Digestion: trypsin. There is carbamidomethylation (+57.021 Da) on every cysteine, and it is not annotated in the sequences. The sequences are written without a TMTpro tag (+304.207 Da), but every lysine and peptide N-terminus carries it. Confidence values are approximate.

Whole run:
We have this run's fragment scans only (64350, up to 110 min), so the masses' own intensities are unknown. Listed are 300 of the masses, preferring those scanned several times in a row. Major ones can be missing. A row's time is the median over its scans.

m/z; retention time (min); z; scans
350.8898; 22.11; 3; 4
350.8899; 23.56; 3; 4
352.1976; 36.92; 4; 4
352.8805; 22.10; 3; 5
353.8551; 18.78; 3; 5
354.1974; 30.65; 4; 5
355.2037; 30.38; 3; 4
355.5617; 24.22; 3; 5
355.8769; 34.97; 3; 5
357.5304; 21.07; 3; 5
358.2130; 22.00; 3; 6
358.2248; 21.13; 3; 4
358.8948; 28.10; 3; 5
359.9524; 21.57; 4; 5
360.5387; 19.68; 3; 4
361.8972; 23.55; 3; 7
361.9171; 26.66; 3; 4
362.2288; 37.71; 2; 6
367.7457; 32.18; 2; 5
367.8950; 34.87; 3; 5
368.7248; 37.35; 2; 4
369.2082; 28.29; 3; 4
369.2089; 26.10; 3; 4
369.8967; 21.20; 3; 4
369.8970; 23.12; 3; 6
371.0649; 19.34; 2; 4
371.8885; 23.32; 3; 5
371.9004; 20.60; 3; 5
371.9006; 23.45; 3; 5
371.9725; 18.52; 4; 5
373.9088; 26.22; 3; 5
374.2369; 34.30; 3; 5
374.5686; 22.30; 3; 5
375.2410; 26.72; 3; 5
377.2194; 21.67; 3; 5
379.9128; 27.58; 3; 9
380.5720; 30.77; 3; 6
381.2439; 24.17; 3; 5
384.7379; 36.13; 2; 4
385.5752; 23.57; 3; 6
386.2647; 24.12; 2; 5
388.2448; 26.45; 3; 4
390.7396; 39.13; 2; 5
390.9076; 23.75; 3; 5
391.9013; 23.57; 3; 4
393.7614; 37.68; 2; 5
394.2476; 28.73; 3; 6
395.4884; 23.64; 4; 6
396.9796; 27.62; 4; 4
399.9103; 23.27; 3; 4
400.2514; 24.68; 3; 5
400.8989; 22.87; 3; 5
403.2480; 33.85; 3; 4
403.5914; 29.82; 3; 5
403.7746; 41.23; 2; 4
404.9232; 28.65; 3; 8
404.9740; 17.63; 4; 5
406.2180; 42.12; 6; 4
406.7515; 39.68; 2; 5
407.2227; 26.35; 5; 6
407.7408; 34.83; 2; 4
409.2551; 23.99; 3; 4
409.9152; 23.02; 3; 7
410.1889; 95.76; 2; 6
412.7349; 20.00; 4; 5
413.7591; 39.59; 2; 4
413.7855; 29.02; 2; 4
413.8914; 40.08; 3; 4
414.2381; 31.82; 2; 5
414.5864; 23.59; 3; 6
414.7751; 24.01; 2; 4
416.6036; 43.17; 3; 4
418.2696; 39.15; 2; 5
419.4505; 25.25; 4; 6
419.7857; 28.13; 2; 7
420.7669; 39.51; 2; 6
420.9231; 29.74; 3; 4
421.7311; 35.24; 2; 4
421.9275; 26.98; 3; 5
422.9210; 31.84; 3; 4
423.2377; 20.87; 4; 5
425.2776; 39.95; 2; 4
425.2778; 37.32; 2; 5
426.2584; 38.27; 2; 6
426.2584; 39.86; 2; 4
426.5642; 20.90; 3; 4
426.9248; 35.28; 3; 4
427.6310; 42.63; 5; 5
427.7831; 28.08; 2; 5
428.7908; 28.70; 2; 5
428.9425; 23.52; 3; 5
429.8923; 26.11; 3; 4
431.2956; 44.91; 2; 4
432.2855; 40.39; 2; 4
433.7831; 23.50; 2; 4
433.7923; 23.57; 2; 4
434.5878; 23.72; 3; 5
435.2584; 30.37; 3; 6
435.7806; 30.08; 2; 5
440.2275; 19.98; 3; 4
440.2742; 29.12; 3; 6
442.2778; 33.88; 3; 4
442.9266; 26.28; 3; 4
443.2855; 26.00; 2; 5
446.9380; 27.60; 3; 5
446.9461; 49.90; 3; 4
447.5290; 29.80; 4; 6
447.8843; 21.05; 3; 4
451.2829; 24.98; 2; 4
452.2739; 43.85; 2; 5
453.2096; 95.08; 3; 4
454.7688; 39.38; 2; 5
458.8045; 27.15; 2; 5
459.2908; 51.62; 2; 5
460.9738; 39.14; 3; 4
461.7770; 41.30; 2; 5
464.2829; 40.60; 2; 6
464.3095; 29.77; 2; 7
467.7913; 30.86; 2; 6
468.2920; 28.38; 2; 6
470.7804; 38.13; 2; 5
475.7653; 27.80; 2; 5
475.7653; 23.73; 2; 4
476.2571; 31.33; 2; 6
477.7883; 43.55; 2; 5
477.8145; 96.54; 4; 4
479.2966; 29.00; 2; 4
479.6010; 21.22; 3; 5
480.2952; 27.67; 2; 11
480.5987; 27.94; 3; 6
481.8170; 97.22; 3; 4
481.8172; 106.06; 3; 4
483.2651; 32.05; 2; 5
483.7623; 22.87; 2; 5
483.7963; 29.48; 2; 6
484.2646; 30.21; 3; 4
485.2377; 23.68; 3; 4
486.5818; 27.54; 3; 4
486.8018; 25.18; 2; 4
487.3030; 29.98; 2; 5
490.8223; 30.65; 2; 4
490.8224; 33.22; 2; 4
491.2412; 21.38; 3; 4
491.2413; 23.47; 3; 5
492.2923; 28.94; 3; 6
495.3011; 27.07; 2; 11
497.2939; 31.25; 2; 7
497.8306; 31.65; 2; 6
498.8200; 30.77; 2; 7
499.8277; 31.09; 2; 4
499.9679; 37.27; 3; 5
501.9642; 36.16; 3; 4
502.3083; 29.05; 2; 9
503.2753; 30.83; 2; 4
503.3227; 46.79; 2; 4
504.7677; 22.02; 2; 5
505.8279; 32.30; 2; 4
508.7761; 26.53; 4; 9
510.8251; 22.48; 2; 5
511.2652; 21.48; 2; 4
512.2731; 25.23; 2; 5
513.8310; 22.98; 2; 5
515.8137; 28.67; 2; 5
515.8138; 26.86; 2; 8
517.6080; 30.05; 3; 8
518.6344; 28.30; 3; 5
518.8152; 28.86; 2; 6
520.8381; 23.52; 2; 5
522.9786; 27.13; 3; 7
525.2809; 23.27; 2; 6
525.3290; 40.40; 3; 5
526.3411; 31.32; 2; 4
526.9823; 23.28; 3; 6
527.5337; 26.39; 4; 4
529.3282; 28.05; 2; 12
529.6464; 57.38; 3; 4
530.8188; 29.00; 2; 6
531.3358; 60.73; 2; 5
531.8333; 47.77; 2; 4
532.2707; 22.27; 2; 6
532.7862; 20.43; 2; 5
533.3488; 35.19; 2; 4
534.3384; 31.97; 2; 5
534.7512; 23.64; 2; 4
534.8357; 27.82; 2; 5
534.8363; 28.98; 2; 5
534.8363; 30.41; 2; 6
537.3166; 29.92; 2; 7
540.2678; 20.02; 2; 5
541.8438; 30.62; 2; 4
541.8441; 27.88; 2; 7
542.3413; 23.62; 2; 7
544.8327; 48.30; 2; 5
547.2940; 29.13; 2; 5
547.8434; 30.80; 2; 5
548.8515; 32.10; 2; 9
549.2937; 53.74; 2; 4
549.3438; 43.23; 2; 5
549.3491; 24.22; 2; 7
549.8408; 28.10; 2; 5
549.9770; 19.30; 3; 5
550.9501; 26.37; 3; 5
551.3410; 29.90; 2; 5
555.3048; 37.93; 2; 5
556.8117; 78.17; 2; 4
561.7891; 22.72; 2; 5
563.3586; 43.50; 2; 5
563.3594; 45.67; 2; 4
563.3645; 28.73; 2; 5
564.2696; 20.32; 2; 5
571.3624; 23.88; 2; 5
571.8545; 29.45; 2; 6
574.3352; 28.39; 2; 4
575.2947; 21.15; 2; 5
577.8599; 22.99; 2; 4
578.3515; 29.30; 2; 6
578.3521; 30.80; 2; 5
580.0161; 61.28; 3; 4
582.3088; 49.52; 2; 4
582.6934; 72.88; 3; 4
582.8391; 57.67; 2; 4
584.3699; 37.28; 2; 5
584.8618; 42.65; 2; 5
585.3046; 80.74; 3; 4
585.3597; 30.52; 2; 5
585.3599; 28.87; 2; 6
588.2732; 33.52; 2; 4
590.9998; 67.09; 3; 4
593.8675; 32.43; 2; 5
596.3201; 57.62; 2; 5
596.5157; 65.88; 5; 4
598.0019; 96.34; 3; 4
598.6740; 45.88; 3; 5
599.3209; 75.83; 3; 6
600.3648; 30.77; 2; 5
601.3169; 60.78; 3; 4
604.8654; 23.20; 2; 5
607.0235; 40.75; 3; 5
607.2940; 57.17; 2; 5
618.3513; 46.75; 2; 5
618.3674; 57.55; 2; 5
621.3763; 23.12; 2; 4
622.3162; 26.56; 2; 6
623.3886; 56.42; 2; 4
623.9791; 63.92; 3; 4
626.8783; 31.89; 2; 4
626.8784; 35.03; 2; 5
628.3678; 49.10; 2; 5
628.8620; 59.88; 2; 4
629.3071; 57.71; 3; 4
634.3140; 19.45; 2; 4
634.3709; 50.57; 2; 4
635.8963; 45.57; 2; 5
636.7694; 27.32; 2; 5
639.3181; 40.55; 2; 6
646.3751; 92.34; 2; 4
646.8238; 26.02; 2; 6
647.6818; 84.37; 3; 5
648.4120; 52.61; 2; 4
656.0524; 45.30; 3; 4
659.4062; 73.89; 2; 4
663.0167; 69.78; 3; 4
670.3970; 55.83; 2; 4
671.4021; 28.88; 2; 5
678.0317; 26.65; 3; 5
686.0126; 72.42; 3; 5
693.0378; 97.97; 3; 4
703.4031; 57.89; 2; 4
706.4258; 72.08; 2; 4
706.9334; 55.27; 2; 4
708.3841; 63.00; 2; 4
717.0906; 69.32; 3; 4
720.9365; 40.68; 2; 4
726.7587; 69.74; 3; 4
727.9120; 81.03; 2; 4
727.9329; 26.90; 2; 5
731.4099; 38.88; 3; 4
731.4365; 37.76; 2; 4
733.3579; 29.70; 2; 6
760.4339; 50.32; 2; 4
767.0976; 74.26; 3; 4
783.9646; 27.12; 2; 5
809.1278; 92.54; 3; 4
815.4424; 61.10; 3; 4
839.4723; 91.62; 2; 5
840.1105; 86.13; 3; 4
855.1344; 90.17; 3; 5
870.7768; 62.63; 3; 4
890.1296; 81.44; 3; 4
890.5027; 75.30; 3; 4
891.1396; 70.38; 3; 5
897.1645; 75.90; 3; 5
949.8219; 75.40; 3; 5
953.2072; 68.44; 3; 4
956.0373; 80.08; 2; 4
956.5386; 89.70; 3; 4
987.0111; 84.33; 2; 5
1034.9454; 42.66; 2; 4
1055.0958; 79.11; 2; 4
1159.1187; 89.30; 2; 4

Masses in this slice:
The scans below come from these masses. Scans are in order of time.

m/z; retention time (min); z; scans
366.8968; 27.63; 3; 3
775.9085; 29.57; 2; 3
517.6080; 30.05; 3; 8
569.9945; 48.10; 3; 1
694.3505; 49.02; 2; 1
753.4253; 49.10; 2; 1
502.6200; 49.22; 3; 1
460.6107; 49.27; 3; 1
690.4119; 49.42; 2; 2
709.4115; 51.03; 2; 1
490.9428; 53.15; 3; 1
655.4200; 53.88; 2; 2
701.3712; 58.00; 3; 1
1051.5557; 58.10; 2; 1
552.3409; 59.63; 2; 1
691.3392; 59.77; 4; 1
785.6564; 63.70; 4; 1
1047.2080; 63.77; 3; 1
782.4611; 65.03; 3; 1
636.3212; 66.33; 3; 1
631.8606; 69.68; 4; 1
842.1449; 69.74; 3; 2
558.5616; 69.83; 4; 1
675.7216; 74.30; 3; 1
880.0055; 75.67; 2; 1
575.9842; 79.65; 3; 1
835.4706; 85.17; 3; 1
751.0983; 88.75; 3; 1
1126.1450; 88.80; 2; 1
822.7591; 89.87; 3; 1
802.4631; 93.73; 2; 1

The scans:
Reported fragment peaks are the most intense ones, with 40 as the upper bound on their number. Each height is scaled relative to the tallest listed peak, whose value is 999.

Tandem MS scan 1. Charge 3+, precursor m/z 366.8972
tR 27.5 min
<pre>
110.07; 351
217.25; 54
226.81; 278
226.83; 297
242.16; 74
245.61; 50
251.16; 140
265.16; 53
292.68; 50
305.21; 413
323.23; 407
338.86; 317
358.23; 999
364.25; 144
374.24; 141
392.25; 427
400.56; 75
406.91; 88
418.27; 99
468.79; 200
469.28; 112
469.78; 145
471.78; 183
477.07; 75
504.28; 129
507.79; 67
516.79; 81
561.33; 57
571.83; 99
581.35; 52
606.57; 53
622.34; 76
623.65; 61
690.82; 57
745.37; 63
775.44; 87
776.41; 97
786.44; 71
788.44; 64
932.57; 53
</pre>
Peptide call: unassigned

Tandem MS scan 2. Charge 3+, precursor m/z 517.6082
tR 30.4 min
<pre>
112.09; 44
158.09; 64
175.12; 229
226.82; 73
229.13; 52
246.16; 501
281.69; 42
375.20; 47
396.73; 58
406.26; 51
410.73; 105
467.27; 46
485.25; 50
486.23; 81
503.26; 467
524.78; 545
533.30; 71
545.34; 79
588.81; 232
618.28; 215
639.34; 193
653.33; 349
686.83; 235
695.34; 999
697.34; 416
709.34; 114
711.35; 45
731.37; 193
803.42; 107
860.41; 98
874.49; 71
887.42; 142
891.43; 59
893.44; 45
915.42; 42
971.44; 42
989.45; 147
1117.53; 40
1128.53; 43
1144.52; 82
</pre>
Peptide call: TREELDQEAR
Confidence: 0.99
Alternative assignments: none
Explained peaks: 112.09: Imm-R-17, 158.09: y1-17, 175.12: y1, 229.13: y2-17, 246.16: y2, 281.69: b2^2, 375.20: y3, 406.26: b1, 410.73: b4^2, 467.27: b5^2, 485.25: y4-18, 486.23: y4-17, 503.26: y4, 524.78: b6^2, 545.34: b2-17, 588.81: b7^2, 618.28: y5, 653.33: b8^2, 731.37: y6, 803.42: b4-17, 860.41: y7, 971.44: y8-18, 989.45: y8, 1128.53: y9-17

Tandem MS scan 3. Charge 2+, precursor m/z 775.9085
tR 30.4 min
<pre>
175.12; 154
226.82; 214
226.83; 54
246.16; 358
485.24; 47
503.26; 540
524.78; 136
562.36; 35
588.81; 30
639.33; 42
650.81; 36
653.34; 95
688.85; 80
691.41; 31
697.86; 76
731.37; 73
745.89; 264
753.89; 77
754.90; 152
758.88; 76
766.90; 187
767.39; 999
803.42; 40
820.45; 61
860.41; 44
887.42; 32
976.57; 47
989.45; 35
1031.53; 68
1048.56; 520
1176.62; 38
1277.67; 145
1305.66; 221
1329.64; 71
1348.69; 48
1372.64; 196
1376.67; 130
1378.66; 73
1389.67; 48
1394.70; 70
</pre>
Same neutral mass as scan 2, in a different charge state and at about the same time. Recurring here: that scan's b7^2, b8^2, y1, y2, y4, y6, y7 and y8.
Peptide call: TREELDQEAR
Confidence: 0.99
Alternative assignments: none
Explained peaks: 175.12: y1, 246.16: y2, 485.24: y4-18, 503.26: y4, 524.78: b6^2, 562.36: b2, 588.81: b7^2, 653.34: b8^2, 688.85: b9^2, 691.41: b3, 731.37: y6, 766.90: p-18^2, 767.39: p-17^2, 803.42: b4-17, 820.45: b4, 860.41: y7, 989.45: y8, 1031.53: b6-17, 1048.56: b6, 1176.62: b7, 1277.67: a8, 1305.66: b8

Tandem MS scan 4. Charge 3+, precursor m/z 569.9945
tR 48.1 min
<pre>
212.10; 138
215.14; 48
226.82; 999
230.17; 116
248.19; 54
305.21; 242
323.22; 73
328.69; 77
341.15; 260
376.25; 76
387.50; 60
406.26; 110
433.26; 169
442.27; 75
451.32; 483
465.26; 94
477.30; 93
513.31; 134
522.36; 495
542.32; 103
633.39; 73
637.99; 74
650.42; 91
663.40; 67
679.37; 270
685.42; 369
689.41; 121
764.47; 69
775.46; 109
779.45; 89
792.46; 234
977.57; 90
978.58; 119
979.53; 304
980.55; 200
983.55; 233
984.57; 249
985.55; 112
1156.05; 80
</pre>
Peptide call: TAW(ox)IHEQAK
Confidence: 0.90
Alternative assignments: none
Explained peaks: 305.21: whole tag, 406.26: b1, 451.32: y1, 465.26: b5^2, 477.30: b2, 522.36: y2, 633.39: y3-17, 650.42: y3, 679.37: b3, 764.47: a4, 779.45: y4, 792.46: b4

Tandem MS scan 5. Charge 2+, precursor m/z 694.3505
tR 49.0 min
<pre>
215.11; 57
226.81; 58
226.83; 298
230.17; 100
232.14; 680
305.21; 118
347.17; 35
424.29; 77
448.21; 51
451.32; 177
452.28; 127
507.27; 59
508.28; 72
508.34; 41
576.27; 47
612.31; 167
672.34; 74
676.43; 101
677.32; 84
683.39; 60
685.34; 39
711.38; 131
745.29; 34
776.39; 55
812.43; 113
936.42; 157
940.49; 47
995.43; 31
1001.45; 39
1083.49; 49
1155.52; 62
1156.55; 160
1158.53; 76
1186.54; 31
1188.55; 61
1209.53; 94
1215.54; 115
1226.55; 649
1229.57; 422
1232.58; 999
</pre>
Peptide call: FCVTQTDGR
Confidence: 0.99
Alternative assignments: none
Explained peaks: 215.11: y2-17, 232.14: y2, 305.21: whole tag, 347.17: y3, 424.29: a1, 448.21: y4, 452.28: b1, 576.27: y5, 612.31: b2, 677.32: y6, 683.39: a3, 685.34: p-18^2, 711.38: b3, 776.39: y7, 812.43: b4, 936.42: y8, 940.49: b5, 1156.55: b7

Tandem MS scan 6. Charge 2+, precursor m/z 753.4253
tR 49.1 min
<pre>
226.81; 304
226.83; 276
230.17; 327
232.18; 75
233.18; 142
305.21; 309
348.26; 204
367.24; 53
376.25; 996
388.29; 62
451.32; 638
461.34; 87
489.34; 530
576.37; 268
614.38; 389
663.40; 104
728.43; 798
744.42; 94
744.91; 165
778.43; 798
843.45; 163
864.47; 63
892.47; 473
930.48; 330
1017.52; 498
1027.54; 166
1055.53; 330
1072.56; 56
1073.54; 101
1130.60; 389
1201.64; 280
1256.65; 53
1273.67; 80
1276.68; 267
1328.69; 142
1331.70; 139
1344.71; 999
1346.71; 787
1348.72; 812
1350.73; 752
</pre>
Peptide call: ALSSDNYK
Confidence: 0.99
Alternative assignments: none
Explained peaks: 305.21: whole tag, 348.26: a1, 376.25: b1, 451.32: y1, 461.34: a2, 489.34: b2, 576.37: b3, 614.38: y2, 663.40: b4, 728.43: y3, 744.42: p-18^2, 744.91: p-17^2, 778.43: b5, 843.45: y4, 864.47: a6, 892.47: b6, 930.48: y5, 1017.52: y6, 1027.54: a7, 1055.53: b7, 1130.60: y7

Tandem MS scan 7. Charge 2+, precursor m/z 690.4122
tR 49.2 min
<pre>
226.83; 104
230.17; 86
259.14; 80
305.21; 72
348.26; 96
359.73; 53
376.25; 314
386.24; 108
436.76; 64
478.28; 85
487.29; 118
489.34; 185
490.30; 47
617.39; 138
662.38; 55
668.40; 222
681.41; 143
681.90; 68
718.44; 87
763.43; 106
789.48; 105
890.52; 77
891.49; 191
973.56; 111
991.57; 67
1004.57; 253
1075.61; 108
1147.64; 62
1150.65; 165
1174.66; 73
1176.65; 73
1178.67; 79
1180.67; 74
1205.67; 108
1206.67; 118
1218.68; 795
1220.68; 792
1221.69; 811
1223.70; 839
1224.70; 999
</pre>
Peptide call: AIQTATTITR
Confidence: 0.99
Alternative assignments: none
Explained peaks: 259.14: y2-17, 305.21: whole tag, 348.26: a1, 376.25: b1, 489.34: b2, 490.30: y4, 617.39: b3, 662.38: y6, 681.41: p-18^2, 681.90: p-17^2, 718.44: b4, 763.43: y7, 789.48: b5, 890.52: b6, 891.49: y8, 973.56: b7-18, 991.57: b7, 1004.57: y9

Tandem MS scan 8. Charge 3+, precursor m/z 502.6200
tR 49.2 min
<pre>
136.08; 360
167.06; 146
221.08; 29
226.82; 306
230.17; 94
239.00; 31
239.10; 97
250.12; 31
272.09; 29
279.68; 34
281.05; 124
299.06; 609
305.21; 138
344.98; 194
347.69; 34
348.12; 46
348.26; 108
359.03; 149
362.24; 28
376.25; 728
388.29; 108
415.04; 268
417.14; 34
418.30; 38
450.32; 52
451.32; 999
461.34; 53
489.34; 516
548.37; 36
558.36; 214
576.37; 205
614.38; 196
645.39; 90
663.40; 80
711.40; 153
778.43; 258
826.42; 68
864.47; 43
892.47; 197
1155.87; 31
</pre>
The same neutral mass as scan 6, at another charge and at about the same time. Shared peaks include that scan's b1, b2, b3, b4, b5, b6, y1 and y2.
Peptide call: ALSSDNYK
Confidence: 0.99
Alternative assignments: none
Explained peaks: 136.08: Imm-Y, 305.21: whole tag, 348.26: a1, 376.25: b1, 451.32: y1, 461.34: a2, 489.34: b2, 548.37: a3, 558.36: b3-18, 576.37: b3, 614.38: y2, 645.39: b4-18, 663.40: b4, 711.40: y3-17, 778.43: b5, 826.42: y4-17, 864.47: a6, 892.47: b6

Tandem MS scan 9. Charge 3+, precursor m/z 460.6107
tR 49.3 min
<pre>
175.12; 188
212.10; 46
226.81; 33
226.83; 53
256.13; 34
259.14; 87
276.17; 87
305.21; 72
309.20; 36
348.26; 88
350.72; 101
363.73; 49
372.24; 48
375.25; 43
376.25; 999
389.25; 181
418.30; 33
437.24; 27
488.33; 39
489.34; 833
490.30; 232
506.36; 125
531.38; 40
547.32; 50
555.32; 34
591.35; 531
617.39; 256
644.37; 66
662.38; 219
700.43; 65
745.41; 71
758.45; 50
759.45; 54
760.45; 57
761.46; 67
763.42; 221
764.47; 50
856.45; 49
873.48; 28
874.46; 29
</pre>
The same neutral mass as scan 7, in a different charge state and at about the same time. The peaks in common include that scan's b1, b2, b3, y4, y6 and y7.
Peptide call: AIQTATTITR
Confidence: 0.99
Alternative assignments: none
Explained peaks: 175.12: y1, 259.14: y2-17, 276.17: y2, 305.21: whole tag, 348.26: a1, 376.25: b1, 389.25: y3, 437.24: y8-18^2, 489.34: b2, 490.30: y4, 591.35: y5, 617.39: b3, 644.37: y6-18, 662.38: y6, 700.43: b4-18, 763.42: y7, 874.46: y8-17

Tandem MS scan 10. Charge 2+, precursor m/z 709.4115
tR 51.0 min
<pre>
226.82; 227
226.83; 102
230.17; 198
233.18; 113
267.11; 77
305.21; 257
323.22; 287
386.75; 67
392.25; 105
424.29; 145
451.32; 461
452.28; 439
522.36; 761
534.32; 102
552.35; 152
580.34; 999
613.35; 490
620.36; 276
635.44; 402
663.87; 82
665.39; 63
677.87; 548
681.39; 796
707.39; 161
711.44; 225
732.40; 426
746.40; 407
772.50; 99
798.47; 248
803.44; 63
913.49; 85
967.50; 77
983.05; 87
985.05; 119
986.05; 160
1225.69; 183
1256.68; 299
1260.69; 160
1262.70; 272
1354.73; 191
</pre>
Peptide call: SIDSPYK
Confidence: 0.98
Alternative assignments: none
Explained peaks: 305.21: whole tag, 392.25: b1, 451.32: y1, 620.36: b3, 707.39: b4, 711.44: y3, 798.47: y4, 913.49: y5, 967.50: b6

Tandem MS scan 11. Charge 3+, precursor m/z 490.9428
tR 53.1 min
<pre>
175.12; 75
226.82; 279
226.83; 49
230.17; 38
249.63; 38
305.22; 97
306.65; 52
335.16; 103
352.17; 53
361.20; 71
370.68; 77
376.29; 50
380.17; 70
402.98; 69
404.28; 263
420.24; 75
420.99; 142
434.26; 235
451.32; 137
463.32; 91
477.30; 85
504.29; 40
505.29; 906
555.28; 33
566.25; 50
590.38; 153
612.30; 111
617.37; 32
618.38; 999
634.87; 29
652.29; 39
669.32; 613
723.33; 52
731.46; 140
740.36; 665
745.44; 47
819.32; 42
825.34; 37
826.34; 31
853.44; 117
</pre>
Peptide call: EAIIAGGGHWR
Confidence: 0.99
Alternative assignments: none
Explained peaks: 175.12: y1, 249.63: y3^2, 305.22: whole tag, 306.65: y5^2, 335.16: y6^2, 361.20: y2, 370.68: y7^2, 434.26: b1, 477.30: a2, 505.29: b2, 555.28: y4, 590.38: a3, 612.30: y5, 618.38: b3, 652.29: y6-17, 669.32: y6, 723.33: y7-17, 731.46: b4, 740.36: y7, 853.44: y8

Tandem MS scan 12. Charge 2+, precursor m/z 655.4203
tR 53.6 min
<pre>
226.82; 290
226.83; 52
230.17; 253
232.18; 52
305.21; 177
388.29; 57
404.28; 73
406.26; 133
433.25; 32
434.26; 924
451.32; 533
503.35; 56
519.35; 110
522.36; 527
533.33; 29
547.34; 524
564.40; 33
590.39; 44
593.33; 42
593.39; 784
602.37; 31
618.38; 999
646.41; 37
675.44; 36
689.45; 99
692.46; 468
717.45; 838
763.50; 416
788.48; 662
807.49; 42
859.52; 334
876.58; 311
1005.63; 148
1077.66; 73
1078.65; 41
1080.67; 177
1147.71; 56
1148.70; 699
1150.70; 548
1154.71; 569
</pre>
Peptide call: EIAVAAK
Confidence: 0.99
Alternative assignments: none
Explained peaks: 305.21: whole tag, 406.26: a1, 434.26: b1, 451.32: y1, 519.35: a2, 522.36: y2, 547.34: b2, 590.39: a3, 593.39: y3, 618.38: b3, 646.41: p-18^2, 675.44: y4-17, 689.45: a4, 692.46: y4, 717.45: b4, 763.50: y5, 788.48: b5, 859.52: b6, 876.58: y6

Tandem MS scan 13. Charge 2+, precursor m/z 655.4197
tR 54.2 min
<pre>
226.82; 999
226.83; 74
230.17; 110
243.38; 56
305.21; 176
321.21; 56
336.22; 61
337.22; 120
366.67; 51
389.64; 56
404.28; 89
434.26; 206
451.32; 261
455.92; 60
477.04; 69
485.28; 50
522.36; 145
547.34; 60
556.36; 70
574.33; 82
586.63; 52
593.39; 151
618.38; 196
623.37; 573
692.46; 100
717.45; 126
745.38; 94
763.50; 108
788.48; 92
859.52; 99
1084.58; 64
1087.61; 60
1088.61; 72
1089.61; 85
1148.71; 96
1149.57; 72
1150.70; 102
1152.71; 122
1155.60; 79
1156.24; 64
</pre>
The same precursor as scan 12. Shared peaks include that scan's b4, b5, b6, y1, y2, y3, y4 and y5.
Peptide call: EIAVAAK
Confidence: 0.99
Alternative assignments: none
Explained peaks: 305.21: whole tag, 434.26: b1, 451.32: y1, 522.36: y2, 547.34: b2, 593.39: y3, 618.38: b3, 692.46: y4, 717.45: b4, 763.50: y5, 788.48: b5, 859.52: b6

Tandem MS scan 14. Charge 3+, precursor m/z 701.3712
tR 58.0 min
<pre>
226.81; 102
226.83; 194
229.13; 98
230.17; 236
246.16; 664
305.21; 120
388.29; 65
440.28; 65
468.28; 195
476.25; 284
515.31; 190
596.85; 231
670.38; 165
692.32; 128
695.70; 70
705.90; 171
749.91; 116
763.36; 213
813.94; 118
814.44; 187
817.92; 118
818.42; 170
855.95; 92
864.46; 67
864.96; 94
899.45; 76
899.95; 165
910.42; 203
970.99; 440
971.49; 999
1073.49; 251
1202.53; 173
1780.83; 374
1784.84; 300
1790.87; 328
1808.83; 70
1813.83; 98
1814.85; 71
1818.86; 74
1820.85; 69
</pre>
Peptide call: YKEYFASETEAR
Confidence: 0.99
Alternative assignments: none
Explained peaks: 229.13: y2-17, 246.16: y2, 305.21: whole tag, 440.28: a1, 468.28: b1, 476.25: y4, 515.31: b3^2, 596.85: b4^2, 670.38: b5^2, 692.32: y6, 695.70: p-17^3, 705.90: b6^2, 763.36: y7, 813.94: b8^2, 814.44: b8^2 M+1, 817.92: y11^2, 818.42: y11^2 M+1, 855.95: b9-17^2, 864.46: b9^2, 864.96: b9^2 M+1, 910.42: y8, 1073.49: y9, 1202.53: y10

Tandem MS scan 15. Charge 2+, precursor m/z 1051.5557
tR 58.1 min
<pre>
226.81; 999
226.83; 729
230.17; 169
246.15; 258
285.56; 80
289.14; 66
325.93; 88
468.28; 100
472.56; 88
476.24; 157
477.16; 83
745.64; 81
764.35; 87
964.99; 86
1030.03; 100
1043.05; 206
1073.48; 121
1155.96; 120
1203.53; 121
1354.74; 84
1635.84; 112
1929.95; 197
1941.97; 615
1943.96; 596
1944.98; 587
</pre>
Same neutral mass as scan 14, in a different charge state and at about the same time. The peaks in common include scan 14's b1, y2, y4 and y9.
Peptide call: YKEYFASETEAR
Confidence: 0.90
Alternative assignments: none
Explained peaks: 246.15: y2, 468.28: b1, 476.24: y4, 1043.05: p-17^2, 1073.48: y9

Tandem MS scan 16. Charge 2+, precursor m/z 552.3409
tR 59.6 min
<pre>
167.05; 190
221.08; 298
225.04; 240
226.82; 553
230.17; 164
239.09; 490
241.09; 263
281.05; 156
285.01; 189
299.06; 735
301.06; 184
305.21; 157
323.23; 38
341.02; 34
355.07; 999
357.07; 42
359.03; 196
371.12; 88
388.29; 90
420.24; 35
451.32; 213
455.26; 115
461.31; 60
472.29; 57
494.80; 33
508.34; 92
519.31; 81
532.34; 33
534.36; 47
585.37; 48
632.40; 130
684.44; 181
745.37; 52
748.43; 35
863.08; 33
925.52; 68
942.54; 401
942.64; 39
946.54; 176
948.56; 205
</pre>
Peptide call: DVLPLSR
Confidence: 0.90
Alternative assignments: none
Explained peaks: 305.21: whole tag, 420.24: b1, 455.26: y4-17, 472.29: y4, 519.31: b2, 585.37: y5, 632.40: b3, 684.44: y6

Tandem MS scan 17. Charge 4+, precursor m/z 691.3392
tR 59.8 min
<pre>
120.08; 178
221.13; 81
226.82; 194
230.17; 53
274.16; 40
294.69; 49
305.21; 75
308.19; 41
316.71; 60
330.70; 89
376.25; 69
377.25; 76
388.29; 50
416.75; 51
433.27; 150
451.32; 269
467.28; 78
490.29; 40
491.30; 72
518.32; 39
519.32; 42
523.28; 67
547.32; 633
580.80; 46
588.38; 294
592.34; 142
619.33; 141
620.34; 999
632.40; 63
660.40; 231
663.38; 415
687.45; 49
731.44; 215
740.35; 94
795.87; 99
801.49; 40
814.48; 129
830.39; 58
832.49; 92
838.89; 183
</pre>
Peptide call: not identified

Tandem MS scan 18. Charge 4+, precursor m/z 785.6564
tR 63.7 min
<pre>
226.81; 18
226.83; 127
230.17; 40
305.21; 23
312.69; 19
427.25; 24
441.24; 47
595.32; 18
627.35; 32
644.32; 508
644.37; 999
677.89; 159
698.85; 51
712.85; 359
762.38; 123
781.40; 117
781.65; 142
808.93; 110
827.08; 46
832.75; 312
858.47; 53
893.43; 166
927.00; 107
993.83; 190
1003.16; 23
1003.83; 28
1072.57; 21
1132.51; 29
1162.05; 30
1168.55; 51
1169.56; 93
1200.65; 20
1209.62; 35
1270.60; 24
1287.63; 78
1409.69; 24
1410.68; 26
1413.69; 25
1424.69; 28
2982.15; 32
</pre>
Peptide call: YRQEFSGDHVFDYKDPASLTR
Confidence: 0.90
Alternative assignments: none
Explained peaks: 305.21: whole tag, 312.69: b2^2, 441.24: b4^2, 627.35: y6-17, 644.32: b8^2, 644.37: y6, 677.89: y9^2, 712.85: b9^2, 762.38: b10^2, 781.40: p-17^4, 781.65: p-17^4 M+1, 808.93: y11^2, 832.75: b15^3, 858.47: y12^2, 893.43: b12^2, 927.00: y13^2, 1270.60: b8-17, 1287.63: b8, 1424.69: b9

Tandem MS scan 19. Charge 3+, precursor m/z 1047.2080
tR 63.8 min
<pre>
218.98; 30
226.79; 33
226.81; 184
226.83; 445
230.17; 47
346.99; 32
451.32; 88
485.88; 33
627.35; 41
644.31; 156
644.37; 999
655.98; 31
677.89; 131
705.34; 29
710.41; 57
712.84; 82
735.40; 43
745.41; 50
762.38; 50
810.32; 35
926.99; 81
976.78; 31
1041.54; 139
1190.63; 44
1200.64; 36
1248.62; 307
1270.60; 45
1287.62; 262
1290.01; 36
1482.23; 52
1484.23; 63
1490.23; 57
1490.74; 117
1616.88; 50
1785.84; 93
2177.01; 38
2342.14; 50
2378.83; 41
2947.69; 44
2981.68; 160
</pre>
Same neutral mass as scan 18, in a different charge state and at about the same time. Recurring here: scan 18's b8, b8^2, b9^2, b10^2, y6, y9^2 and y13^2.
Peptide call: YRQEFSGDHVFDYKDPASLTR
Confidence: 0.90
Alternative assignments: none
Explained peaks: 644.31: b8^2, 644.37: y6, 677.89: y9^2, 712.84: b9^2, 735.40: y10^2, 762.38: b10^2, 926.99: y13^2, 1041.54: p-17^3, 1248.62: b15^2, 1270.60: b8-17, 1287.62: b8, 1785.84: b12

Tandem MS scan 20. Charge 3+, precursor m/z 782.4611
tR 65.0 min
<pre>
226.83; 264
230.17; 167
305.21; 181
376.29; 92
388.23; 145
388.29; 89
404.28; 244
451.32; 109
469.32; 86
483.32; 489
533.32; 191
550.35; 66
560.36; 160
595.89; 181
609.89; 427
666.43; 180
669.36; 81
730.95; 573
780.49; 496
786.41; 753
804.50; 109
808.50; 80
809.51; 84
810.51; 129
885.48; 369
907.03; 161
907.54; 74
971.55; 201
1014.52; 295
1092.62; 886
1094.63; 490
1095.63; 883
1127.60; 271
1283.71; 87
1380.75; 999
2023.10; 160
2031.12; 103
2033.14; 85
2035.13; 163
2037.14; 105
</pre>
Peptide call: VEKPGVLEVPTAENVR
Confidence: 0.99
Alternative assignments: none
Explained peaks: 305.21: whole tag, 376.29: a1, 388.23: y3, 404.28: b1, 483.32: b3^2, 533.32: b2, 560.36: b5^2, 609.89: b6^2, 666.43: b7^2, 730.95: b8^2, 780.49: b9^2, 786.41: y7, 885.48: y8, 907.03: y14^2, 971.55: y15^2, 1014.52: y9, 1127.60: y10, 1380.75: y13

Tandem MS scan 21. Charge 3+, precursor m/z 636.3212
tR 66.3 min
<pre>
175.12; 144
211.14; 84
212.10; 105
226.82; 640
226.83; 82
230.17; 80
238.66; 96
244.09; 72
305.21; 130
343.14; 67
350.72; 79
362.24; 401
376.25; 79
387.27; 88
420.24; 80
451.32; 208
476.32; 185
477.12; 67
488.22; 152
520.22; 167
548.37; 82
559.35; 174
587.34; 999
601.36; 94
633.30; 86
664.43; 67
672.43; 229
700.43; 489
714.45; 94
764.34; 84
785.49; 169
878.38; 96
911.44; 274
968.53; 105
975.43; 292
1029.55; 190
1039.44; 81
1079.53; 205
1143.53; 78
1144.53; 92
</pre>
Peptide call: GPQLPAPNM(ox)LM(ox)MDR
Confidence: 0.35
Alternative assignments: GPQLPAPNM(ox)LMM(ox)DR, 0.30; GPQLPAPNMLM(ox)M(ox)DR, 0.25
Explained peaks, assuming the first: 175.12: y1, 305.21: whole tag, 362.24: b1, 488.22: y8-64^2, 520.22: y8^2, 559.35: a3, 587.34: b3, 672.43: a4, 700.43: b4, 764.34: y6-64, 878.38: y7-64, 975.43: y8-64, 1039.44: y8

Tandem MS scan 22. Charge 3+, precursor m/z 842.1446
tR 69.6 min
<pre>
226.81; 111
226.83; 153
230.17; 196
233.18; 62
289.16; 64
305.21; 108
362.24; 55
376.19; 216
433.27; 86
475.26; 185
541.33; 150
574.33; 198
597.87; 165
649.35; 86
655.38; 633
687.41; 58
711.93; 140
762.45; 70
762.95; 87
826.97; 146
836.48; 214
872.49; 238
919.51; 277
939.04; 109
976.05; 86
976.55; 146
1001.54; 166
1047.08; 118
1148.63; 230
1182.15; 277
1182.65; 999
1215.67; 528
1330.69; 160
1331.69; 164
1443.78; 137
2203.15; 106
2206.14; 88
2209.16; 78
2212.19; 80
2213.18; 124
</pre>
Peptide call: GASEKLDLTEANIVVSGGR
Confidence: 0.99
Alternative assignments: none
Explained peaks: 289.16: y3, 305.21: whole tag, 362.24: b1, 376.19: y4, 433.27: b2, 475.26: y5, 541.33: b5^2, 574.33: y6, 597.87: b6^2, 649.35: b4, 655.38: b7^2, 687.41: y7, 711.93: b8^2, 762.45: b9^2, 762.95: b9^2 M+1, 826.97: b10^2, 836.48: p-17^3, 872.49: y9, 919.51: b12^2, 976.05: b13^2, 976.55: b13^2 M+1, 1001.54: y10, 1215.67: y12, 1330.69: y13, 1331.69: y13 M+1, 1443.78: y14

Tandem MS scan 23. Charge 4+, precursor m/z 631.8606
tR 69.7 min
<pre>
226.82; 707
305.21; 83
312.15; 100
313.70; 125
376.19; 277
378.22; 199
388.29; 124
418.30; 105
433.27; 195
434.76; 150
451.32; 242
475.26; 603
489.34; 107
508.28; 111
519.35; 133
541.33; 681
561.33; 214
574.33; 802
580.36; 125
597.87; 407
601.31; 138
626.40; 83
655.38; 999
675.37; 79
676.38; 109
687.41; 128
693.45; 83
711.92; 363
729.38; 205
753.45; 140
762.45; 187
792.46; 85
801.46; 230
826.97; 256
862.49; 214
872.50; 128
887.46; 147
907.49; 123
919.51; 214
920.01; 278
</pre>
Same neutral mass as scan 22, in a different charge state and at about the same time. Shared peaks include that scan's b9^2, b10^2, b12^2, y4, y5, y6, y7 and y9.
Peptide call: GASEKLDLTEANIVVSGGR
Confidence: 0.99
Alternative assignments: none
Explained peaks: 305.21: whole tag, 376.19: y4, 433.27: b2, 475.26: y5, 541.33: b5^2, 574.33: y6, 597.87: b6^2, 655.38: b7^2, 687.41: y7, 711.92: b8^2, 753.45: b9-18^2, 762.45: b9^2, 801.46: y8, 826.97: b10^2, 862.49: b11^2, 872.50: y9, 919.51: b12^2, 920.01: b12^2 M+1
Probably mixed in: LTLCDVSAPAVEASR, 3+, precursor 631.67. Ions: 519.35: b2, 729.38: y7, 792.46: b4, 887.46: y9, 907.49: b5

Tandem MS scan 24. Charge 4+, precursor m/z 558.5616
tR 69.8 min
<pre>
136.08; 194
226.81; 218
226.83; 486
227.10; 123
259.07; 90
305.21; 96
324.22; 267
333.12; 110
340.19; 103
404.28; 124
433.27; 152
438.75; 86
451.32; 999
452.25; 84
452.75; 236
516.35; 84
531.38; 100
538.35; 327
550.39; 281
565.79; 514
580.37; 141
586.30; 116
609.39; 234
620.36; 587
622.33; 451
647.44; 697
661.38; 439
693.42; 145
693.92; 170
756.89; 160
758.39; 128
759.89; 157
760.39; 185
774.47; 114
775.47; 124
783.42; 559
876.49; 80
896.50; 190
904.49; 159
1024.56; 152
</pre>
Peptide call: VTDYLQM(ox)GQEVPVK
Confidence: 0.99
Alternative assignments: none
Explained peaks: 136.08: Imm-Y, 305.21: whole tag, 324.22: y3^2, 333.12: int. QM(ox)G, 404.28: b1, 451.32: y1, 550.39: y2, 620.36: b3, 647.44: y3, 783.42: b4, 896.50: b5, 1024.56: b6

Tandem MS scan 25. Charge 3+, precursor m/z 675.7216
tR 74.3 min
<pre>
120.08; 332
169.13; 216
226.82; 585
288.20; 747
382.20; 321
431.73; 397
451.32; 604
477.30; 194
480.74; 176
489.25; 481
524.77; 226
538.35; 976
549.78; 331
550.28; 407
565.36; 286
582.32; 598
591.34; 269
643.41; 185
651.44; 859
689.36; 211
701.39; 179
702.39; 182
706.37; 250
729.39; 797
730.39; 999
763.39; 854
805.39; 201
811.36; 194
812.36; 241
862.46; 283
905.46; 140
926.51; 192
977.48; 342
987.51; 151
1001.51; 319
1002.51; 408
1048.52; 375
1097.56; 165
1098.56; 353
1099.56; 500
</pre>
Peptide call: TANDGVDALNVLSK
Confidence: 0.99
Alternative assignments: none
Explained peaks: 451.32: y1, 477.30: b2, 538.35: y2, 591.34: b3, 651.44: y3, 706.37: b4, 763.39: b5, 862.46: b6, 977.48: b7, 1048.52: b8
Probably mixed in: GGYFPVPPVDSAQDIR, 3+, precursor 674.69. Ions: 288.20: y2, 582.32: b3, 689.36: y6, 729.39: b4, 1097.56: y10

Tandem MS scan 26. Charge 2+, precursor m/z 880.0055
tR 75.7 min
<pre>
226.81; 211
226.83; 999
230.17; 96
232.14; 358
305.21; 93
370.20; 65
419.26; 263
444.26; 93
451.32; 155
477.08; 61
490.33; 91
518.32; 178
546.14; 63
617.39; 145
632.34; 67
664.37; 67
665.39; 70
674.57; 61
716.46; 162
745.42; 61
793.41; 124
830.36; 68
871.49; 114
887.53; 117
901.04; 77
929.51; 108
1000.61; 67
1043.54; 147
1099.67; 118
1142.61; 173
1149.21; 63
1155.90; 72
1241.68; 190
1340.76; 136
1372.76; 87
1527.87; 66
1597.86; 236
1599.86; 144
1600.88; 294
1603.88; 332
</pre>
Peptide call: NVVVNGLVLAEDGR
Confidence: 0.99
Alternative assignments: none
Explained peaks: 232.14: y2, 305.21: whole tag, 419.26: b1, 490.33: a2, 518.32: b2, 617.39: b3, 716.46: b4, 871.49: p-17^2, 887.53: b6, 929.51: y9, 1000.61: b7, 1043.54: y10, 1099.67: b8, 1142.61: y11, 1241.68: y12, 1340.76: y13, 1527.87: b12

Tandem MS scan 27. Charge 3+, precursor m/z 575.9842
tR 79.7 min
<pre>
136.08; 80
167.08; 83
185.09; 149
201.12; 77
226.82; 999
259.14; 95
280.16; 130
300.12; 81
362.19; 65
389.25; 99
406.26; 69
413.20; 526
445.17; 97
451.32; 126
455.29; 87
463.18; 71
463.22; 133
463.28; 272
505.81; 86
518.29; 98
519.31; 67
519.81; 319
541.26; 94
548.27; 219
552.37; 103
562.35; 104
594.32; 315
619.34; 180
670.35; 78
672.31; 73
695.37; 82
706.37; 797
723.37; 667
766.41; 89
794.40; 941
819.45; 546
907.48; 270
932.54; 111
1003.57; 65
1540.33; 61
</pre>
Peptide call: GTMEALLSTEITR
Confidence: 0.98
Alternative assignments: none
Explained peaks: 201.12: int. LS, 259.14: y2-17, 389.25: y3, 463.28: b2, 518.29: y4, 594.32: b3, 619.34: y5, 695.37: a4, 706.37: y6, 723.37: b4, 766.41: a5, 794.40: b5, 819.45: y7, 907.48: b6, 932.54: y8, 1003.57: y9

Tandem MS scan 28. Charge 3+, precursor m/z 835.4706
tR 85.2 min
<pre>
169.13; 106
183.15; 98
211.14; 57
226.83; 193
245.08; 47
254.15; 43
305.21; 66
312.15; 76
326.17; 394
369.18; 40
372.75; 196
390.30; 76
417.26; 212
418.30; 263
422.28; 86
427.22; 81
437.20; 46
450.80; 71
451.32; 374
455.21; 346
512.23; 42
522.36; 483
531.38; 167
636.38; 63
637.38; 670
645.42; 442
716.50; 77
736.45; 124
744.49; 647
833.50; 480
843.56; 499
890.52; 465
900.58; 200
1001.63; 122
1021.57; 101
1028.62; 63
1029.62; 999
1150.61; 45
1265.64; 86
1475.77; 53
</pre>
Peptide call: unassigned

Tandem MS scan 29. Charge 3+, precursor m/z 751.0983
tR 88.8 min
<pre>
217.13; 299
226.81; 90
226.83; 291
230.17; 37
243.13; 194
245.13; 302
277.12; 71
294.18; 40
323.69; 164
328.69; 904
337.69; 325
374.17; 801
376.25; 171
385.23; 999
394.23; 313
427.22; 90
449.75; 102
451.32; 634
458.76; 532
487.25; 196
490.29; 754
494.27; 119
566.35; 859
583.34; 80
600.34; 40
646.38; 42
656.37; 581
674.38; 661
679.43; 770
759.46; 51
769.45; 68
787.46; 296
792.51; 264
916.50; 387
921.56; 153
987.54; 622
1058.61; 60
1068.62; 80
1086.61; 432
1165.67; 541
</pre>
Peptide call: ANPSLEAVPFEILDK
Confidence: 0.99
Alternative assignments: none
Explained peaks: 217.13: int. PF-28, 243.13: int. LE, 245.13: int. PF, 277.12: int. FE, 374.17: int. PFE, 376.25: b1, 427.22: int. PSLE, 451.32: y1, 487.25: int. PFEI, 490.29: b2, 566.35: y2, 583.34: y7^2, 600.34: int. PFEIL, 646.38: a4, 656.37: b4-18, 674.38: b4, 679.43: y3, 759.46: a5, 769.45: b5-18, 787.46: b5, 792.51: y4, 916.50: b6, 921.56: y5, 987.54: b7, 1058.61: a8, 1068.62: y6, 1086.61: b8, 1165.67: y7

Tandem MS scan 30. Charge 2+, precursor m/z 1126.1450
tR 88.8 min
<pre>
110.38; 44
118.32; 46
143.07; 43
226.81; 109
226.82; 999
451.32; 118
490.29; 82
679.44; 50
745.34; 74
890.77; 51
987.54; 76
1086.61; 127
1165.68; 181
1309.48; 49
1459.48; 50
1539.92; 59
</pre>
Same neutral mass as scan 29, at another charge and at about the same time. Shared peaks include scan 29's b2, b7, b8, y1, y3 and y7.
Peptide call: ANPSLEAVPFEILDK
Confidence: 0.90
Alternative assignments: none
Explained peaks: 451.32: y1, 490.29: b2, 679.44: y3, 987.54: b7, 1086.61: b8, 1165.68: y7

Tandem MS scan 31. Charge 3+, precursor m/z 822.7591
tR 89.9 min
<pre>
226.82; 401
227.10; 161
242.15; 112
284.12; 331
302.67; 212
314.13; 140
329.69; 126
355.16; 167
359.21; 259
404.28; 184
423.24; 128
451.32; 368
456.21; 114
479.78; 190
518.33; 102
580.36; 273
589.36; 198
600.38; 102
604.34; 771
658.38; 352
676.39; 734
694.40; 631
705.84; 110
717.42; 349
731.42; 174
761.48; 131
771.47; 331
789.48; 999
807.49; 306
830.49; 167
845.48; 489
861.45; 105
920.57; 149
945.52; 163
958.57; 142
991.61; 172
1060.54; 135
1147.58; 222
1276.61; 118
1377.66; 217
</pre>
Peptide call: GNQLQLMTESDDVMQALIR
Confidence: 0.99
Alternative assignments: none
Explained peaks: 600.38: y5, 604.34: b3, 717.42: b4, 731.42: y6, 830.49: y7, 845.48: b5, 945.52: y8, 958.57: b6, 1060.54: y9, 1147.58: y10, 1276.61: y11, 1377.66: y12

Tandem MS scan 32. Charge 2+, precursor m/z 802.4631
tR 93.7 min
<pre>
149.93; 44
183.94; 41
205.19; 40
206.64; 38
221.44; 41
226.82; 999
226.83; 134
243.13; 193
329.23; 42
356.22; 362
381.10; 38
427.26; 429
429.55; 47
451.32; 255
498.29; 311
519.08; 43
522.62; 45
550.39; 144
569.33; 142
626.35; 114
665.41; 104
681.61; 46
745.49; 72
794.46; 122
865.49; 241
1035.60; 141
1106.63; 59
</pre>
Peptide call: none found

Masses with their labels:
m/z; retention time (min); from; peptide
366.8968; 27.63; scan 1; no label
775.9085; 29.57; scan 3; TREELDQEAR
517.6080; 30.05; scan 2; TREELDQEAR
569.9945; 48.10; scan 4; TAW(ox)IHEQAK
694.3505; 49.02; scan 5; FCVTQTDGR
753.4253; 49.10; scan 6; ALSSDNYK
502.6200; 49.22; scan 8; ALSSDNYK
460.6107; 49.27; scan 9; AIQTATTITR
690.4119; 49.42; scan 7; AIQTATTITR
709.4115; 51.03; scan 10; SIDSPYK
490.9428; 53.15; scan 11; EAIIAGGGHWR
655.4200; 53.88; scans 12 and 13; EIAVAAK
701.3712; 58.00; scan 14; YKEYFASETEAR
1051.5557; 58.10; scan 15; YKEYFASETEAR
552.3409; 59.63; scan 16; DVLPLSR
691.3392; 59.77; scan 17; no label
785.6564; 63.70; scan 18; YRQEFSGDHVFDYKDPASLTR
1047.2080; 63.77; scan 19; YRQEFSGDHVFDYKDPASLTR
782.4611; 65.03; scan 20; VEKPGVLEVPTAENVR
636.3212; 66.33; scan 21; GPQLPAPNM(ox)LM(ox)MDR (site uncertain)
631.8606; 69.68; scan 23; GASEKLDLTEANIVVSGGR
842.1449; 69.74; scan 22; GASEKLDLTEANIVVSGGR
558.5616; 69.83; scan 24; VTDYLQM(ox)GQEVPVK
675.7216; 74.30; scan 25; TANDGVDALNVLSK
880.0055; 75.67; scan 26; NVVVNGLVLAEDGR
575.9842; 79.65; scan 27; GTMEALLSTEITR
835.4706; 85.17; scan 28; no label
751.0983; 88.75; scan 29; ANPSLEAVPFEILDK
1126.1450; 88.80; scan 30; ANPSLEAVPFEILDK
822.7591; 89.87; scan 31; GNQLQLMTESDDVMQALIR
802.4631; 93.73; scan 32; no label